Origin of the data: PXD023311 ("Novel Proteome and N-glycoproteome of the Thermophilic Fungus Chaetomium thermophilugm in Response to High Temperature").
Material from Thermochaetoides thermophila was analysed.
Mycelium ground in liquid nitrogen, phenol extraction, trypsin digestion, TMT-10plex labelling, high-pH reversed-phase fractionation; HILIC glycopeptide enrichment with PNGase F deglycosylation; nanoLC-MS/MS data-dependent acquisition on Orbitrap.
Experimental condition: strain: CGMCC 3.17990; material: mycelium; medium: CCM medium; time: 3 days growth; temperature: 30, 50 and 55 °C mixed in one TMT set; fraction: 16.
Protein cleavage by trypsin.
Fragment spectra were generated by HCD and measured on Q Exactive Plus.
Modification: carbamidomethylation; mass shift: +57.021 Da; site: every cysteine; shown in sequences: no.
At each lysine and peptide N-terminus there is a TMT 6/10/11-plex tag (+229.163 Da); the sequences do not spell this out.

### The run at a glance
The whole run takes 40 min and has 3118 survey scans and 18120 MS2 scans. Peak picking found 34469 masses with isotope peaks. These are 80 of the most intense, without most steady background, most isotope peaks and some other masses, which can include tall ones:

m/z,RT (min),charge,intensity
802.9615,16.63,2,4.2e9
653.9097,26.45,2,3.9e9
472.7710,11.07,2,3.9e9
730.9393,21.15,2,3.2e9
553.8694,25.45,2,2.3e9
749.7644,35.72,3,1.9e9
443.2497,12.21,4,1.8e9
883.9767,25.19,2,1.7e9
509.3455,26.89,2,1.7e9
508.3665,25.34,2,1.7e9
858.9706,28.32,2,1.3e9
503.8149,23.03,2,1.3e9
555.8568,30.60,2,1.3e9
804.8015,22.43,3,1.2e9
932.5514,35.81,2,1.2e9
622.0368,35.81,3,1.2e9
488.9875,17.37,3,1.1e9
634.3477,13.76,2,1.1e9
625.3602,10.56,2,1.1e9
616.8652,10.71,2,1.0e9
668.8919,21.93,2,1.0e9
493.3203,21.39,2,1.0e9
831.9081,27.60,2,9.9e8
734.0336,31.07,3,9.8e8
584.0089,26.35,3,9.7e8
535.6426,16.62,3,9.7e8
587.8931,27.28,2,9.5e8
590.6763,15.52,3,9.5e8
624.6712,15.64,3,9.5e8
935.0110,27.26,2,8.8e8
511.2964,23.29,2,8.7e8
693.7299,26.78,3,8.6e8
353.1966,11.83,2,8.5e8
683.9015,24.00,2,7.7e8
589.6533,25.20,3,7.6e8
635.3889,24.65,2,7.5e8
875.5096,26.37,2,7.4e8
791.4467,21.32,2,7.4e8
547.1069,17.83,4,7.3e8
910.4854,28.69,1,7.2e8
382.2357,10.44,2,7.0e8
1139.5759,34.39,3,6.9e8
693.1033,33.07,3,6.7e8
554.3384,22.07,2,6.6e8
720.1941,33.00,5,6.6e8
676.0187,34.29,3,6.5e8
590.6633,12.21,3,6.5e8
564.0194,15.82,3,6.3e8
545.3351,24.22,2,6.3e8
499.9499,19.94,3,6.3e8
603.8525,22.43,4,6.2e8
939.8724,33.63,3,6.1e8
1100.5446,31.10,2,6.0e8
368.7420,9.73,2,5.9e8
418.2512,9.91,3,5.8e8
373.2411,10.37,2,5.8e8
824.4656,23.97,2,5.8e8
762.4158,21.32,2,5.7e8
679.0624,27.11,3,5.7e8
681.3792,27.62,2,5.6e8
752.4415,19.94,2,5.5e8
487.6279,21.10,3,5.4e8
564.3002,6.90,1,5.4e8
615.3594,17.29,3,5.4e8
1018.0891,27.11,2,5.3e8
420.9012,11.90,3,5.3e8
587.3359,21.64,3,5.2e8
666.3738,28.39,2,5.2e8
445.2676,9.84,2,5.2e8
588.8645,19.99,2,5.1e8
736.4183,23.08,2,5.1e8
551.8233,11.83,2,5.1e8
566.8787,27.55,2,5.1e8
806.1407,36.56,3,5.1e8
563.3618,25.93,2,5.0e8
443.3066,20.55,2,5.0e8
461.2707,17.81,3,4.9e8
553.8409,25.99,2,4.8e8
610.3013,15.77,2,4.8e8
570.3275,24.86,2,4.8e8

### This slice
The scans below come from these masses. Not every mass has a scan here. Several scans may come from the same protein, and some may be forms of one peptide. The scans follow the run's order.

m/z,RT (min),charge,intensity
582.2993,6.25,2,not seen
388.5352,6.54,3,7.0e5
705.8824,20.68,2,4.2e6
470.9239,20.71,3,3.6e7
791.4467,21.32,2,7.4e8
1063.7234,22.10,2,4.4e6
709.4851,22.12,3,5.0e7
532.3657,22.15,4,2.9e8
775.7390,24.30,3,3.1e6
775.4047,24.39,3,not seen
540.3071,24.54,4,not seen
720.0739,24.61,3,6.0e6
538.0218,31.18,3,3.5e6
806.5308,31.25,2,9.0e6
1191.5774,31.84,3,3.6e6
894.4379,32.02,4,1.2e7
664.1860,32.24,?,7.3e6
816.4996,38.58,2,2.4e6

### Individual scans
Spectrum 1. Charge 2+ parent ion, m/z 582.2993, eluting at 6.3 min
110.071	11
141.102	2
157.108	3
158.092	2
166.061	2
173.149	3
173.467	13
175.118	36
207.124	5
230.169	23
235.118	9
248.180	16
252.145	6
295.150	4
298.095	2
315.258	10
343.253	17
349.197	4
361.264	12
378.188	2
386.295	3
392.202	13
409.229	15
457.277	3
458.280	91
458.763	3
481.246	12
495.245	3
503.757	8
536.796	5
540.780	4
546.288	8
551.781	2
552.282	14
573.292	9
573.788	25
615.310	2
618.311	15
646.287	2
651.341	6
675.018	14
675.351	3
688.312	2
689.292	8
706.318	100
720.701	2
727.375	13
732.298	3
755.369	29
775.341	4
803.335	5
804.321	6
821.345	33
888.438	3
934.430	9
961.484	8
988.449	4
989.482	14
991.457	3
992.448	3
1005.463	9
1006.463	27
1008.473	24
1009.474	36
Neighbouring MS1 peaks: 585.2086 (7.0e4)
Possible sequences:
* LN[Deamidated]CHPHR (confidence 98%)
Protein: glutamine--fructose-6-phosphate transaminase (isomerizing) (CTHT_0003740, G0RZP9, Chaetomium thermophilum)
Matched peaks: {"y1": 175.118, "y3": 409.229, "y4": 546.288, "y5": 706.318, "y6": 821.345, "b1": 343.253, "b2": 458.280, "b3": 618.311, "b4": 755.369, "b4++": 378.188, "b6": 989.482, "b6++": 495.245, "y1-H2O": 157.108, "y1-NH3": 158.092, "y2-NH3": 295.150, "y3-NH3": 392.202, "y5-NH3": 689.292, "y6-NH3": 804.321, "a1": 315.258, "a4": 727.375, "a6": 961.484, "p-H2O++": 573.292, "p-NH3++": 573.788, "internal HP-CO": 207.124, "internal HP": 235.118, "internal CH": 298.095, "H immonium": 110.071, "tag ion": 230.169}

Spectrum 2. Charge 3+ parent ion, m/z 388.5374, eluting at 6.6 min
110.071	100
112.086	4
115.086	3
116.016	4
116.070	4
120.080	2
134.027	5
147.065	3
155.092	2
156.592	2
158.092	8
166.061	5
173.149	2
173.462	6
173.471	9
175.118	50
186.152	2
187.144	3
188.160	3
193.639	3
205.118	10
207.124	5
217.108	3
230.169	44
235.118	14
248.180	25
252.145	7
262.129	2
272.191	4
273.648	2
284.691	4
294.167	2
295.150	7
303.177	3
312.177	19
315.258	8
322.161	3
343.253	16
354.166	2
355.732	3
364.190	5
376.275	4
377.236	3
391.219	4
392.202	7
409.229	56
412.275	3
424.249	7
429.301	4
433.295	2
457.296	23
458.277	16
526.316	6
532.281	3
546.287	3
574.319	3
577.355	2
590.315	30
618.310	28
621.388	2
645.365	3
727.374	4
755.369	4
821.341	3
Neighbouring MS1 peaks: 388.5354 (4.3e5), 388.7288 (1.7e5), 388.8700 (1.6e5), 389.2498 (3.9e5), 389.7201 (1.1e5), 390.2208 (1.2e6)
The same neutral mass as scan 1, at another charge and at about the same time. The peaks in common include that scan's b1, b2, b3, b4, y1, y3, y4 and y6.
Possible sequences:
* LN[Deamidated]CHPHR (confidence 99%)
Protein: glutamine--fructose-6-phosphate transaminase (isomerizing) (CTHT_0003740, G0RZP9, Chaetomium thermophilum)
Matched peaks: {"y1": 175.118, "y2": 312.177, "y2++": 156.592, "y3": 409.229, "y3++": 205.118, "y4": 546.287, "y4++": 273.648, "y6": 821.341, "b1": 343.253, "b2": 458.277, "b3": 618.310, "b4": 755.369, "y1-NH3": 158.092, "y2-H2O": 294.167, "y2-NH3": 295.150, "y3-H2O": 391.219, "y3-NH3": 392.202, "a1": 315.258, "a3": 590.315, "a4": 727.374, "internal HP-CO": 207.124, "internal HP": 235.118, "H immonium": 110.071, "R-NH3 immonium": 112.086, "tag ion": 230.169}

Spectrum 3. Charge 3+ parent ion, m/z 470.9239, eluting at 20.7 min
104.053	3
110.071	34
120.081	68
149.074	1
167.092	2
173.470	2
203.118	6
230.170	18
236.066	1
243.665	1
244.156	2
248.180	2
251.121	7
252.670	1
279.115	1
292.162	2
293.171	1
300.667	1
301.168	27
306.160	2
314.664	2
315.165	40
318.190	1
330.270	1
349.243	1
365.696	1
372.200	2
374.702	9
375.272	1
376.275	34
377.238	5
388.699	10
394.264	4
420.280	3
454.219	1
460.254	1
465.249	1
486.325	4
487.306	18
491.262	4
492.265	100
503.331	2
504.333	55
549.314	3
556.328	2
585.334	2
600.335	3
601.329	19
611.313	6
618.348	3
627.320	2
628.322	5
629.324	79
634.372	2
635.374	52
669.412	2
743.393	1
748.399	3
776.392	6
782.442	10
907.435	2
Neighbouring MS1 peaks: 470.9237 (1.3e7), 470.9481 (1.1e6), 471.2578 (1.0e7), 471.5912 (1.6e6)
Possible sequences:
* FDHFMQK (confidence 99%)
Protein: glutamine--fructose-6-phosphate transaminase (isomerizing) (CTHT_0003740, G0RZP9, Chaetomium thermophilum)
Matched peaks: {"y1": 376.275, "y2": 504.333, "y2++": 252.670, "y3": 635.374, "y3++": 318.190, "y4": 782.442, "y5++": 460.254, "b1": 377.238, "b2": 492.265, "b3": 629.324, "b3++": 315.165, "b4": 776.392, "b4++": 388.699, "b5": 907.435, "b5++": 454.219, "y2-H2O": 486.325, "y2-NH3": 487.306, "y2-NH3++": 244.156, "y3-NH3": 618.348, "b3-H2O": 611.313, "b3-H2O++": 306.160, "a1": 349.243, "a3": 601.329, "a4": 748.399, "p-NH3+++": 465.249, "internal FM-CO": 251.121, "internal FM": 279.115, "M immonium": 104.053, "H immonium": 110.071, "F immonium": 120.081, "tag ion": 230.170}

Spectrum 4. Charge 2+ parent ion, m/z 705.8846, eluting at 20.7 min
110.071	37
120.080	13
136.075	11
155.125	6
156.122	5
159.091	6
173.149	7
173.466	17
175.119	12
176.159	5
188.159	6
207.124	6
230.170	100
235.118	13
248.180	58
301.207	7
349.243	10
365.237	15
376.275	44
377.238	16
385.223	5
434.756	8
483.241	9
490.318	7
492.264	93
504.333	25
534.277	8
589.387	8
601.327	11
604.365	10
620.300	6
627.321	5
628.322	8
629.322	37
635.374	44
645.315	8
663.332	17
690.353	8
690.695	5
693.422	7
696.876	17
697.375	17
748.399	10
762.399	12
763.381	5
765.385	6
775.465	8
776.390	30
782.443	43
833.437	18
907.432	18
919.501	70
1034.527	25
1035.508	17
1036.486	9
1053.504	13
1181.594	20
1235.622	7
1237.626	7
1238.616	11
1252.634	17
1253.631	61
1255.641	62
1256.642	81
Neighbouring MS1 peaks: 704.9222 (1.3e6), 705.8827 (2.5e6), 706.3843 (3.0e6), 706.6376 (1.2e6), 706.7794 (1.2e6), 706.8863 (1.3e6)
The same neutral mass as scan 3, in a different charge state and at about the same time. Recurring here: scan 3's b2, b3, b4, b5, y1, y2, y3 and y4.
Possible sequences:
* FDHFMQK (confidence 99%)
Protein: glutamine--fructose-6-phosphate transaminase (isomerizing) (CTHT_0003740, G0RZP9, Chaetomium thermophilum)
Matched peaks: {"y1": 376.275, "y2": 504.333, "y3": 635.374, "y4": 782.443, "y5": 919.501, "y6": 1034.527, "b1": 377.238, "b2": 492.264, "b3": 629.322, "b4": 776.390, "b5": 907.432, "a1": 349.243, "a3": 601.327, "a4": 748.399, "p-H2O++": 696.876, "p-NH3++": 697.375, "H immonium": 110.071, "F immonium": 120.080, "tag ion": 230.170}

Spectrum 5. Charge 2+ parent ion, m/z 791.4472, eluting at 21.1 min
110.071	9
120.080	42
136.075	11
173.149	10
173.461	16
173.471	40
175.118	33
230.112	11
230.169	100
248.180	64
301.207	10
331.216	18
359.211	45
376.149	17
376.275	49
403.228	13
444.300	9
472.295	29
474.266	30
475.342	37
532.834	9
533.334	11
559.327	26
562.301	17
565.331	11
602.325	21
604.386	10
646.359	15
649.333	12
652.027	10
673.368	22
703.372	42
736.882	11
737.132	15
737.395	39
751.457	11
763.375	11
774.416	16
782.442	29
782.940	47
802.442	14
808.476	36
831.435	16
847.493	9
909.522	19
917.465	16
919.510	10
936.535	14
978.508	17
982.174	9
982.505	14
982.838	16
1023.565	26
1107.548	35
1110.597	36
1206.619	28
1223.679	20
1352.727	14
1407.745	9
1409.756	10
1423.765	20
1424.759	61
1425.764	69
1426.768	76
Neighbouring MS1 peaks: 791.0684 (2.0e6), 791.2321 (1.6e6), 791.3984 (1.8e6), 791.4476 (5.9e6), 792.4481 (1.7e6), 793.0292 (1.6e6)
Possible sequences:
* ELSSQGFEVK (confidence 99%)
Protein: Adenylate cyclase (CTHT_0056850, G0SCD7, Chaetomium thermophilum)
Matched peaks: {"y1": 376.275, "y2": 475.342, "y3": 604.386, "y4": 751.457, "y5": 808.476, "y6": 936.535, "y7": 1023.565, "y8": 1110.597, "y9": 1223.679, "b1": 359.211, "b2": 472.295, "b3": 559.327, "b4": 646.359, "b5": 774.416, "b6": 831.435, "b7": 978.508, "b8": 1107.548, "b9": 1206.619, "y6-NH3": 919.510, "a1": 331.216, "a2": 444.300, "p-H2O++": 782.442, "F immonium": 120.080, "tag ion": 230.169, "p-H2O++ iso1": 782.940}

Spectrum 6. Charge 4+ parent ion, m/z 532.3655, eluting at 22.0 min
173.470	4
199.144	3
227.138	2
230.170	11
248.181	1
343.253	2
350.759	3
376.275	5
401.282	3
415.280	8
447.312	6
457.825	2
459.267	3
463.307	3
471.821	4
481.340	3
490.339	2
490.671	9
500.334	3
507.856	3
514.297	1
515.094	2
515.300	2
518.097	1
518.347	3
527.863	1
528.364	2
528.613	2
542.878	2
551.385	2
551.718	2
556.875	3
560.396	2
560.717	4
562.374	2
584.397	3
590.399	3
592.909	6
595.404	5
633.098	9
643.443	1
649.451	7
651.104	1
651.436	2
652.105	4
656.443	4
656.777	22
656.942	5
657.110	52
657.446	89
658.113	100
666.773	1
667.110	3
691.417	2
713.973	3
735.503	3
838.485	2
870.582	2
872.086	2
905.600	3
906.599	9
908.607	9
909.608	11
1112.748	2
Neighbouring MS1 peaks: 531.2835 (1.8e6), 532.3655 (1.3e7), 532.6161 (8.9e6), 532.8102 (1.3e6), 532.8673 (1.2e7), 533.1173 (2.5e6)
Possible sequences:
* LKELGIKPLAK (confidence 99%)
Protein: acetyl-CoA C-acetyltransferase (CTHT_0054890, G0SBV1, Chaetomium thermophilum)
Matched peaks: {"y1": 376.275, "y2": 447.312, "y3": 560.396, "y4": 657.446, "y5++": 507.856, "y7++": 592.909, "y8++": 649.451, "y9++": 713.973, "y10+++": 595.404, "b1": 343.253, "b2++": 350.759, "b3++": 415.280, "b4++": 471.821, "b5++": 500.334, "b6": 1112.748, "b6++": 556.875, "b7++": 735.503, "b7+++": 490.671, "b9+++": 560.717, "b10+++": 584.397, "b4-NH3++": 463.307, "p-H2O++++": 527.863, "tag ion": 230.170}

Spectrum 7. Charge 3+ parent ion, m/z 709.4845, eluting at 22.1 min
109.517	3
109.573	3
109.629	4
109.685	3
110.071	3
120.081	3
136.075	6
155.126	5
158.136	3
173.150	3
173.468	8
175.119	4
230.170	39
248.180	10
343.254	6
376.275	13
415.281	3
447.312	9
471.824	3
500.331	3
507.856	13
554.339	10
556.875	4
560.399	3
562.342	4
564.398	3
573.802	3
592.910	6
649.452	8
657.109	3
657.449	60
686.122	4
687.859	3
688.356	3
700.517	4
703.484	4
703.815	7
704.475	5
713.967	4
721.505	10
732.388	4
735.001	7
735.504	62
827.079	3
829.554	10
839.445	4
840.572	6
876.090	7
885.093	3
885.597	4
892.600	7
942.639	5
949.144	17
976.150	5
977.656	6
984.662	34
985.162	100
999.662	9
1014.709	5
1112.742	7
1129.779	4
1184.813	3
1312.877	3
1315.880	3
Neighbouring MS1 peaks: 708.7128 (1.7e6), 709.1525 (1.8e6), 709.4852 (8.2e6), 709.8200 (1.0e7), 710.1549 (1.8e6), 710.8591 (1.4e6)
The same neutral mass as scan 6, at another charge and at about the same time. Recurring here: that scan's y1, y2, y3, y4, y5++, y7++, y8++ and y9++.
Possible sequences:
* LKELGIKPLAK (confidence 99%)
Protein: acetyl-CoA C-acetyltransferase (CTHT_0054890, G0SBV1, Chaetomium thermophilum)
Matched peaks: {"y1": 376.275, "y2": 447.312, "y3": 560.399, "y4": 657.449, "y5": 1014.709, "y5++": 507.856, "y6++": 564.398, "y7": 1184.813, "y7++": 592.910, "y8++": 649.452, "y9++": 713.967, "y10++": 892.600, "b1": 343.254, "b2": 700.517, "b3": 829.554, "b3++": 415.281, "b4": 942.639, "b4++": 471.824, "b5": 999.662, "b5++": 500.331, "b6": 1112.742, "b6++": 556.875, "b7++": 735.504, "b9++": 840.572, "b10++": 876.090, "p-H2O+++": 703.484, "p-NH3+++": 703.815, "tag ion": 230.170}

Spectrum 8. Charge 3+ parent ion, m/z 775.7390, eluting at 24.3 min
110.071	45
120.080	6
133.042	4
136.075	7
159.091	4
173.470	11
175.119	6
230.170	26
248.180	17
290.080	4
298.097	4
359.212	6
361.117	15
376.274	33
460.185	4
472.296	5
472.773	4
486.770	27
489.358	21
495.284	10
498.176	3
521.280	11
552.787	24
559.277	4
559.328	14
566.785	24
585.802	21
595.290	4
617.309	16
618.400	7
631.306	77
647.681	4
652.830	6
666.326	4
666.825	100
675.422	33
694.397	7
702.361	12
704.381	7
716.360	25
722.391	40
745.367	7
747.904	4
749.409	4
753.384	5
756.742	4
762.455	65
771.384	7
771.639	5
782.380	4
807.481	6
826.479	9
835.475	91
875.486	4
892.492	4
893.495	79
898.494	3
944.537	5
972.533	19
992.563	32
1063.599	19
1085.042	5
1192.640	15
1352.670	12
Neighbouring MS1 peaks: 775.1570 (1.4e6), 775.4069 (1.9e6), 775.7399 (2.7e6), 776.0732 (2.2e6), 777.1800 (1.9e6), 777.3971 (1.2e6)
Possible sequences:
* EISYLHCEAVMSGELK via the M+1 peak (confidence 99%)
Protein: glutamine--fructose-6-phosphate transaminase (isomerizing) (CTHT_0003740, G0RZP9, Chaetomium thermophilum)
Matched peaks: {"y1": 376.274, "y2": 489.358, "y3": 618.400, "y4": 675.422, "y5": 762.455, "y6": 893.495, "y7": 992.563, "y8": 1063.599, "y9": 1192.640, "y10": 1352.670, "y11++": 745.367, "b1": 359.212, "b2": 472.296, "b3": 559.328, "b4": 722.391, "b5": 835.475, "b6": 972.533, "b6++": 486.770, "b7++": 566.785, "b8++": 631.306, "b9++": 666.825, "b10++": 716.360, "y6-H2O": 875.486, "b4-H2O": 704.381, "a4": 694.397, "a5": 807.481, "a6": 944.537, "internal CE": 290.080, "internal HC": 298.097, "internal CEA": 361.117, "internal CEAV": 460.185, "internal HCEA": 498.176, "H immonium": 110.071, "C(cam) immonium": 133.042, "Y immonium": 136.075, "tag ion": 230.170}

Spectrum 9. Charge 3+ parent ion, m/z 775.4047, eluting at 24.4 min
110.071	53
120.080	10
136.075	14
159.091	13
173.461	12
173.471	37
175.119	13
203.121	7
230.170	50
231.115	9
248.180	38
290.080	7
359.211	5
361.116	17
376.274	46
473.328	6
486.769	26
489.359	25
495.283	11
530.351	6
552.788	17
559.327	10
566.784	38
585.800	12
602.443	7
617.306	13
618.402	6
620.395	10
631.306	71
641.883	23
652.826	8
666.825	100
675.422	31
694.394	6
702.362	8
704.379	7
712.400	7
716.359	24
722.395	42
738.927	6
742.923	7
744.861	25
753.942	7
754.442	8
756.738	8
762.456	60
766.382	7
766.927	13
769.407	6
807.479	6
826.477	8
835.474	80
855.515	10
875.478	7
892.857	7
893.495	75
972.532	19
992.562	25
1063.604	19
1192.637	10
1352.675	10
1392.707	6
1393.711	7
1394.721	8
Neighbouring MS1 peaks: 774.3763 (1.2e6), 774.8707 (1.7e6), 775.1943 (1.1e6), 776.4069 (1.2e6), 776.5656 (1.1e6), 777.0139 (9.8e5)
Possible sequences:
* EISYLHCEAVMSGELK (confidence 99%)
Protein: glutamine--fructose-6-phosphate transaminase (isomerizing) (CTHT_0003740, G0RZP9, Chaetomium thermophilum)
Matched peaks: {"y1": 376.274, "y2": 489.359, "y3": 618.402, "y4": 675.422, "y5": 762.456, "y6": 893.495, "y7": 992.562, "y8": 1063.604, "y9": 1192.637, "y10": 1352.675, "b1": 359.211, "b3": 559.327, "b4": 722.395, "b5": 835.474, "b6": 972.532, "b6++": 486.769, "b7++": 566.784, "b8++": 631.306, "b9++": 666.825, "b10++": 716.359, "y6-H2O": 875.478, "b4-H2O": 704.379, "a4": 694.394, "a5": 807.479, "p-H2O+++": 769.407, "internal VM-CO": 203.121, "internal VM": 231.115, "internal CE": 290.080, "internal CEA": 361.116, "H immonium": 110.071, "Y immonium": 136.075, "tag ion": 230.170}

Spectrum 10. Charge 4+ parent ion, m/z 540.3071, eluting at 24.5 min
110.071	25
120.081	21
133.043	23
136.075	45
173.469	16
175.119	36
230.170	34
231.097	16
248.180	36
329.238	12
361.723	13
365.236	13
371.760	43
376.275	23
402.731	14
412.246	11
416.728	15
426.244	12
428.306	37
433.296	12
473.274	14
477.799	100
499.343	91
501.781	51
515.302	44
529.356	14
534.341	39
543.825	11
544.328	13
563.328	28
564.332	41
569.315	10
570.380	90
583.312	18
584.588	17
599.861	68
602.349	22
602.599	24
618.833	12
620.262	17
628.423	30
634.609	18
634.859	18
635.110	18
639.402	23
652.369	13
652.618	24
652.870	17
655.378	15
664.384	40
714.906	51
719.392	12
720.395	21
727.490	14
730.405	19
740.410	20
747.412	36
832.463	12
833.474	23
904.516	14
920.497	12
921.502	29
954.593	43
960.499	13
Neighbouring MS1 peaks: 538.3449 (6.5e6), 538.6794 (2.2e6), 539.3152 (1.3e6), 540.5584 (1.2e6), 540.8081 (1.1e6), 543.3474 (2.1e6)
Possible sequences:
* VVAACTEMLPDLKPR (confidence 99%)
Protein: Queuine tRNA-ribosyltransferase catalytic subunit 1 (CTHT_0038050, G0S897, Chaetomium thermophilum)
Matched peaks: {"y1": 175.119, "y4++": 371.760, "y6": 954.593, "y6++": 477.799, "y7++": 534.341, "y8++": 599.861, "y9++": 664.384, "y10++": 714.906, "b1": 329.238, "b2": 428.306, "b3": 499.343, "b4": 570.380, "b5": 730.405, "b7": 960.499, "y9-H2O++": 655.378, "internal TE": 231.097, "C(cam) immonium": 133.043, "tag ion": 230.170}

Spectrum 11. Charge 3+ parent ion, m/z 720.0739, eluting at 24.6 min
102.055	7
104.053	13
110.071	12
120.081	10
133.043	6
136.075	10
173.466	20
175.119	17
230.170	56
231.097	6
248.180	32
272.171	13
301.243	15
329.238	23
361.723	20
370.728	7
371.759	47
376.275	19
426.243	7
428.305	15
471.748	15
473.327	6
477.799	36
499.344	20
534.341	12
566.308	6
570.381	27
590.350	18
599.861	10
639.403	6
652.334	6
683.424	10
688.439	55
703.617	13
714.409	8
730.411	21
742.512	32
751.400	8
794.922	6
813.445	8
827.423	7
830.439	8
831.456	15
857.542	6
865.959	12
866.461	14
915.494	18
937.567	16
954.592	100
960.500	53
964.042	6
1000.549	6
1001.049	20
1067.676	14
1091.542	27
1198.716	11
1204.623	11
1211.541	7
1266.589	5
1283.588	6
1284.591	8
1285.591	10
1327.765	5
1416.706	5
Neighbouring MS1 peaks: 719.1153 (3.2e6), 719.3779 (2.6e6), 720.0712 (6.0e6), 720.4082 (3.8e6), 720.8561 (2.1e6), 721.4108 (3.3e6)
Same neutral mass as scan 10, in a different charge state and at about the same time. Shared peaks include that scan's b5, b7, y1, y4++, y6, y6++, y7++ and y8++.
Possible sequences:
* VVAACTEMLPDLKPR (confidence 99%)
Protein: Queuine tRNA-ribosyltransferase catalytic subunit 1 (CTHT_0038050, G0S897, Chaetomium thermophilum)
Matched peaks: {"y1": 175.119, "y2": 272.171, "y4": 742.512, "y4++": 371.759, "y5": 857.542, "y6": 954.592, "y6++": 477.799, "y7": 1067.676, "y7++": 534.341, "y8": 1198.716, "y8++": 599.861, "y9": 1327.765, "y11++": 794.922, "y12++": 830.439, "y13++": 865.959, "y14++": 915.494, "b1": 329.238, "b2": 428.305, "b3": 499.344, "b4": 570.381, "b5": 730.411, "b6": 831.456, "b7": 960.500, "b8": 1091.542, "b9": 1204.623, "b11": 1416.706, "y6-NH3": 937.567, "b6-H2O": 813.445, "a1": 301.243, "internal TE": 231.097, "internal PDLK": 683.424, "E immonium": 102.055, "M immonium": 104.053, "C(cam) immonium": 133.043, "tag ion": 230.170, "y13++ iso1": 866.461}

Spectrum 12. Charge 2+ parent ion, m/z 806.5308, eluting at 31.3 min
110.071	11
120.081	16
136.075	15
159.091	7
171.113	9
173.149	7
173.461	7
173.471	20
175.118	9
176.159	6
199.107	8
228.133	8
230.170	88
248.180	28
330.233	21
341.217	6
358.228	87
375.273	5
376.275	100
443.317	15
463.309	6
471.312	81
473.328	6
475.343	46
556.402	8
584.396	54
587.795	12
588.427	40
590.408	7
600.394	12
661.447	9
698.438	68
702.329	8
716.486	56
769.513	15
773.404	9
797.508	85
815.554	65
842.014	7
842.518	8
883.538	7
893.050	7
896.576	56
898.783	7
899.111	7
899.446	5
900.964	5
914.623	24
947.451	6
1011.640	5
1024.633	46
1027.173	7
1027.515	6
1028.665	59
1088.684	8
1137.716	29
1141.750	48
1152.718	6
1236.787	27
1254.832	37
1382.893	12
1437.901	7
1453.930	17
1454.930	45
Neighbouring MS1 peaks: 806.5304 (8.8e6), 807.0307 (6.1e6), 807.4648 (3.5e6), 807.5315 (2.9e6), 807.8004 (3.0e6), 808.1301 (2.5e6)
Possible sequences:
* QIINVVQLVK (confidence 99%)
Protein: CDP diacylglycerol-inositol 3-phosphatidyltransferase-like protein (CTHT_0006890, G0RYJ2, Chaetomium thermophilum)
Matched peaks: {"y1": 376.275, "y2": 475.343, "y3": 588.427, "y4": 716.486, "y5": 815.554, "y6": 914.623, "y7": 1028.665, "y8": 1141.750, "y9": 1254.832, "b1": 358.228, "b2": 471.312, "b3": 584.396, "b4": 698.438, "b5": 797.508, "b6": 896.576, "b7": 1024.633, "b8": 1137.716, "b9": 1236.787, "y7-NH3": 1011.640, "a1": 330.233, "a2": 443.317, "a3": 556.402, "a5": 769.513, "internal IN": 228.133, "internal IIN": 341.217, "tag ion": 230.170}

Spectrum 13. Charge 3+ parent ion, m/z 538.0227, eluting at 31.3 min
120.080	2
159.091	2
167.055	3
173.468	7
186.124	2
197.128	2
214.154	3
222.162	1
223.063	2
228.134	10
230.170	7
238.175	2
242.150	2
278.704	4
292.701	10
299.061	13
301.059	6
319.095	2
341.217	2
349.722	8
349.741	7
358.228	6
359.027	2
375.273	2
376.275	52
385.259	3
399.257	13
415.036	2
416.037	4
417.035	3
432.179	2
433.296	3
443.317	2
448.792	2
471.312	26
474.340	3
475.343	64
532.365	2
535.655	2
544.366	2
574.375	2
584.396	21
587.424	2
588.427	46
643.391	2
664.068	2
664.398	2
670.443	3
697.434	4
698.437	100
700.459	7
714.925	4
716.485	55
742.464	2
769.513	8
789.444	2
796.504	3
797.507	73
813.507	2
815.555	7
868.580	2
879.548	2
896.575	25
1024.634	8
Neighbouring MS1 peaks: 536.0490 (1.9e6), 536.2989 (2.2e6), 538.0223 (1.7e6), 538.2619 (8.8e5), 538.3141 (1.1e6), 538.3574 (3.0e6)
The same neutral mass as scan 12, at another charge and at about the same time. Shared peaks include that scan's b5, b6, b7, y1, y2, y3, y4 and y5.
Possible sequences:
* QIINVVQLVK (confidence 99%)
Protein: CDP diacylglycerol-inositol 3-phosphatidyltransferase-like protein (CTHT_0006890, G0RYJ2, Chaetomium thermophilum)
Matched peaks: {"y1": 376.275, "y2": 475.343, "y2++": 238.175, "y3": 588.427, "y4": 716.485, "y5": 815.555, "b1": 358.228, "b2": 471.312, "b3": 584.396, "b4": 698.437, "b5": 797.507, "b6": 896.575, "b7": 1024.634, "b6-NH3": 879.548, "a2": 443.317, "a4": 670.443, "a5": 769.513, "a6": 868.580, "internal QL-CO": 214.154, "internal IN": 228.134, "internal QL": 242.150, "internal IIN": 341.217, "tag ion": 230.170}

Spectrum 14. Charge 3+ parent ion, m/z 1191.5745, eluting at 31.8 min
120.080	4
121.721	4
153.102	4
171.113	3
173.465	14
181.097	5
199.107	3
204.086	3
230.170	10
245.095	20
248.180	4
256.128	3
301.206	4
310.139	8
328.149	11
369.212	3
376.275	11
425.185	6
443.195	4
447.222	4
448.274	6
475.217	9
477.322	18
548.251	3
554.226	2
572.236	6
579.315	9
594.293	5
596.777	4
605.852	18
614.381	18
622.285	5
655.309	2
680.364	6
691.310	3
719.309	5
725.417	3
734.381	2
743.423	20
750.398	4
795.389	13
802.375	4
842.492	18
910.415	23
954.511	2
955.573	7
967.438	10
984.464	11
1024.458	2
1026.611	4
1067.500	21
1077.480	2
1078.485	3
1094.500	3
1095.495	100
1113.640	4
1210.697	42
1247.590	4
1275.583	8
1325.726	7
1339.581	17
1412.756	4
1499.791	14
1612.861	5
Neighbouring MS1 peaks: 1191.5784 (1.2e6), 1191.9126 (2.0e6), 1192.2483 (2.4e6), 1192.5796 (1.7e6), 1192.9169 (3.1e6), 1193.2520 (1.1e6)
Possible sequences:
* AFMTDDGQPM[Oxidation]PTEFFLSSDPSAIVEHTK (confidence 99%)
Protein: glutamine--fructose-6-phosphate transaminase (isomerizing) (CTHT_0003740, G0RZP9, Chaetomium thermophilum)
Matched peaks: {"y1": 376.275, "y2": 477.322, "y3": 614.381, "y4": 743.423, "y5": 842.492, "y6": 955.573, "y7": 1026.611, "y8": 1113.640, "y9": 1210.697, "y9++": 605.852, "y10": 1325.726, "y11": 1412.756, "y12": 1499.791, "y12++": 750.398, "y13": 1612.861, "b1": 301.206, "b2": 448.274, "b3": 579.315, "b4": 680.364, "b5": 795.389, "b6": 910.415, "b7": 967.438, "b8": 1095.495, "b10": 1339.581, "y4-H2O": 725.417, "b8-H2O": 1077.480, "b10-CH4SO": 1275.583, "a8": 1067.500, "internal PT-CO": 171.113, "internal PT-H2O": 181.097, "internal PT": 199.107, "internal PM[Oxidation]": 245.095, "internal PSA": 256.128, "internal PTE-H2O": 310.139, "internal PTE": 328.149, "internal PSAI": 369.212, "internal PM[Oxidation]PT": 443.195, "internal PTEF": 475.217, "internal PM[Oxidation]PTE": 572.236, "internal PTEFF": 622.285, "internal PM[Oxidation]PTEF": 719.309, "F immonium": 120.080, "tag ion": 230.170, "b8-H2O iso1": 1078.485}

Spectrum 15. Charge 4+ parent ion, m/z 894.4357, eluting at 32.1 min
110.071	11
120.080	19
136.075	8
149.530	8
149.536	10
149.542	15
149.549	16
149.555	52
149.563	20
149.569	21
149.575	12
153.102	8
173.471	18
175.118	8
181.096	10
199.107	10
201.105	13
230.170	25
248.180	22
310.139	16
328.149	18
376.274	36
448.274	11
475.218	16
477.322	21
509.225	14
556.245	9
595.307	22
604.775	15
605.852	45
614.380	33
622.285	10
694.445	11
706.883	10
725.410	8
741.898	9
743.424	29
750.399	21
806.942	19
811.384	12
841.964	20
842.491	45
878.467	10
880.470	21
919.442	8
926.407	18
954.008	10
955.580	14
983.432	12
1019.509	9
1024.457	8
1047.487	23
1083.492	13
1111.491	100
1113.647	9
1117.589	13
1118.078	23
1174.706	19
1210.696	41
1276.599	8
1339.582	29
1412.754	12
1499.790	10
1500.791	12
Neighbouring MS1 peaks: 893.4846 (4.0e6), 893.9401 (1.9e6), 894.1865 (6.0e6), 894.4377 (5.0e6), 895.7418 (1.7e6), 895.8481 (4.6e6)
Possible sequences:
* AFM[Oxidation]TDDGQPMPTEFFLSSDPSAIVEHTK via the M+2 peak (confidence 99%)
Protein: glutamine--fructose-6-phosphate transaminase (isomerizing) (CTHT_0003740, G0RZP9, Chaetomium thermophilum)
Matched peaks: {"y1": 376.274, "y2": 477.322, "y3": 614.380, "y4": 743.424, "y5": 842.491, "y6": 955.580, "y8": 1113.647, "y9": 1210.696, "y9++": 605.852, "y11": 1412.754, "y11++": 706.883, "y12": 1499.790, "y12++": 750.399, "y13++": 806.942, "y14++": 880.470, "y15++": 954.008, "y18++": 1117.589, "b2": 448.274, "b3": 595.307, "b5": 811.384, "b6": 926.407, "b7": 983.432, "b8": 1111.491, "b10": 1339.582, "y4-H2O": 725.410, "b8-CH4SO": 1047.487, "a8": 1083.492, "internal PT-H2O": 181.096, "internal PT": 199.107, "internal PTE-H2O": 310.139, "internal PTE": 328.149, "internal PTEF": 475.218, "internal PMPTE": 556.245, "internal PTEFF": 622.285, "H immonium": 110.071, "F immonium": 120.080, "tag ion": 230.170, "y12 iso1": 1500.791}

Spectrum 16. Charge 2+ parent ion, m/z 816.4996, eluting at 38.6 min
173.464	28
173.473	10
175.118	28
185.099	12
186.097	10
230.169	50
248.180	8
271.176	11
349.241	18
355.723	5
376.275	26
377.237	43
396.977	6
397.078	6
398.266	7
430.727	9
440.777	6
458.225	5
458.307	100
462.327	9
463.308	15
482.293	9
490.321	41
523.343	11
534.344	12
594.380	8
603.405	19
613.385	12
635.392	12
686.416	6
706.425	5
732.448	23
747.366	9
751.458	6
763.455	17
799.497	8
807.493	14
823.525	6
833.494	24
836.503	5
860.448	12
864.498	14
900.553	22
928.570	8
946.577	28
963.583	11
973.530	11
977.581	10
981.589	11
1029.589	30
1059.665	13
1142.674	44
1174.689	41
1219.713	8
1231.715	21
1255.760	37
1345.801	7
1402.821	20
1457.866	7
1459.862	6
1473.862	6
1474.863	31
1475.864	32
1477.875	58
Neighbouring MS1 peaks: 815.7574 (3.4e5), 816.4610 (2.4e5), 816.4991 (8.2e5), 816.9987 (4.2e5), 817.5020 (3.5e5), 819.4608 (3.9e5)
Possible sequences:
* FIIETLIN[Deamidated]GLLR (confidence 99%)
Protein: glutamine--fructose-6-phosphate transaminase (isomerizing) (CTHT_0003740, G0RZP9, Chaetomium thermophilum)
Matched peaks: {"y1": 175.118, "y4": 458.307, "y6": 686.416, "y7": 799.497, "y8": 900.553, "y9": 1029.589, "y10": 1142.674, "y11": 1255.760, "b1": 377.237, "b2": 490.321, "b3": 603.405, "b4": 732.448, "b5": 833.494, "b6": 946.577, "b7": 1059.665, "b8": 1174.689, "b9": 1231.715, "b11": 1457.866, "y2-NH3": 271.176, "b6-H2O": 928.570, "a1": 349.241, "a2": 462.327, "p-H2O++": 807.493, "tag ion": 230.169}

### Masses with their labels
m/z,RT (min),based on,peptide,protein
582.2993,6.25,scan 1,LN[Deamidated]CHPHR,glutamine--fructose-6-phosphate transaminase (isomerizing) (G0RZP9)
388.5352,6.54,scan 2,LN[Deamidated]CHPHR,glutamine--fructose-6-phosphate transaminase (isomerizing) (G0RZP9)
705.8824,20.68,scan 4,FDHFMQK,glutamine--fructose-6-phosphate transaminase (isomerizing) (G0RZP9)
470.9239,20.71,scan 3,FDHFMQK,glutamine--fructose-6-phosphate transaminase (isomerizing) (G0RZP9)
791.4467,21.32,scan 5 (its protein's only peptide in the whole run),ELSSQGFEVK,Adenylate cyclase (G0SCD7) (rests on one peptide)
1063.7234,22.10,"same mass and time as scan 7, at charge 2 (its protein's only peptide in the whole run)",LKELGIKPLAK,acetyl-CoA C-acetyltransferase (G0SBV1) (rests on one peptide)
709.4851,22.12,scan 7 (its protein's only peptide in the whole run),LKELGIKPLAK,acetyl-CoA C-acetyltransferase (G0SBV1) (rests on one peptide)
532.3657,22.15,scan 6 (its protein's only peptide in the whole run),LKELGIKPLAK,acetyl-CoA C-acetyltransferase (G0SBV1) (rests on one peptide)
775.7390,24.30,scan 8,EISYLHCEAVMSGELK via the M+1 peak,glutamine--fructose-6-phosphate transaminase (isomerizing) (G0RZP9)
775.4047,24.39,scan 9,EISYLHCEAVMSGELK,glutamine--fructose-6-phosphate transaminase (isomerizing) (G0RZP9)
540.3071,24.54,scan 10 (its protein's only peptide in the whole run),VVAACTEMLPDLKPR,Queuine tRNA-ribosyltransferase catalytic subunit 1 (G0S897) (rests on one peptide)
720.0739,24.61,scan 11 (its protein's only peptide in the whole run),VVAACTEMLPDLKPR,Queuine tRNA-ribosyltransferase catalytic subunit 1 (G0S897) (rests on one peptide)
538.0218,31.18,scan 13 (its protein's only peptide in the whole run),QIINVVQLVK,CDP diacylglycerol-inositol 3-phosphatidyltransferase-like protein (G0RYJ2) (rests on one peptide)
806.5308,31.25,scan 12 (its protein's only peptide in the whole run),QIINVVQLVK,CDP diacylglycerol-inositol 3-phosphatidyltransferase-like protein (G0RYJ2) (rests on one peptide)
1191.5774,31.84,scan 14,AFMTDDGQPM[Oxidation]PTEFFLSSDPSAIVEHTK,glutamine--fructose-6-phosphate transaminase (isomerizing) (G0RZP9)
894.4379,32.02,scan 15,AFM[Oxidation]TDDGQPMPTEFFLSSDPSAIVEHTK via the M+2 peak,glutamine--fructose-6-phosphate transaminase (isomerizing) (G0RZP9)
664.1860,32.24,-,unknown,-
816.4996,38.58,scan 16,FIIETLIN[Deamidated]GLLR,glutamine--fructose-6-phosphate transaminase (isomerizing) (G0RZP9)

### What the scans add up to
- Scans 1, 2, 3, 4, 8, 9, 14, 15 and 16: 5 peptides of glutamine--fructose-6-phosphate transaminase (isomerizing) (CTHT_0003740, G0RZP9, Chaetomium thermophilum). These scans cover residues 67-78, 146-152, 314-341, 391-397 and 632-647 of its 752 residues.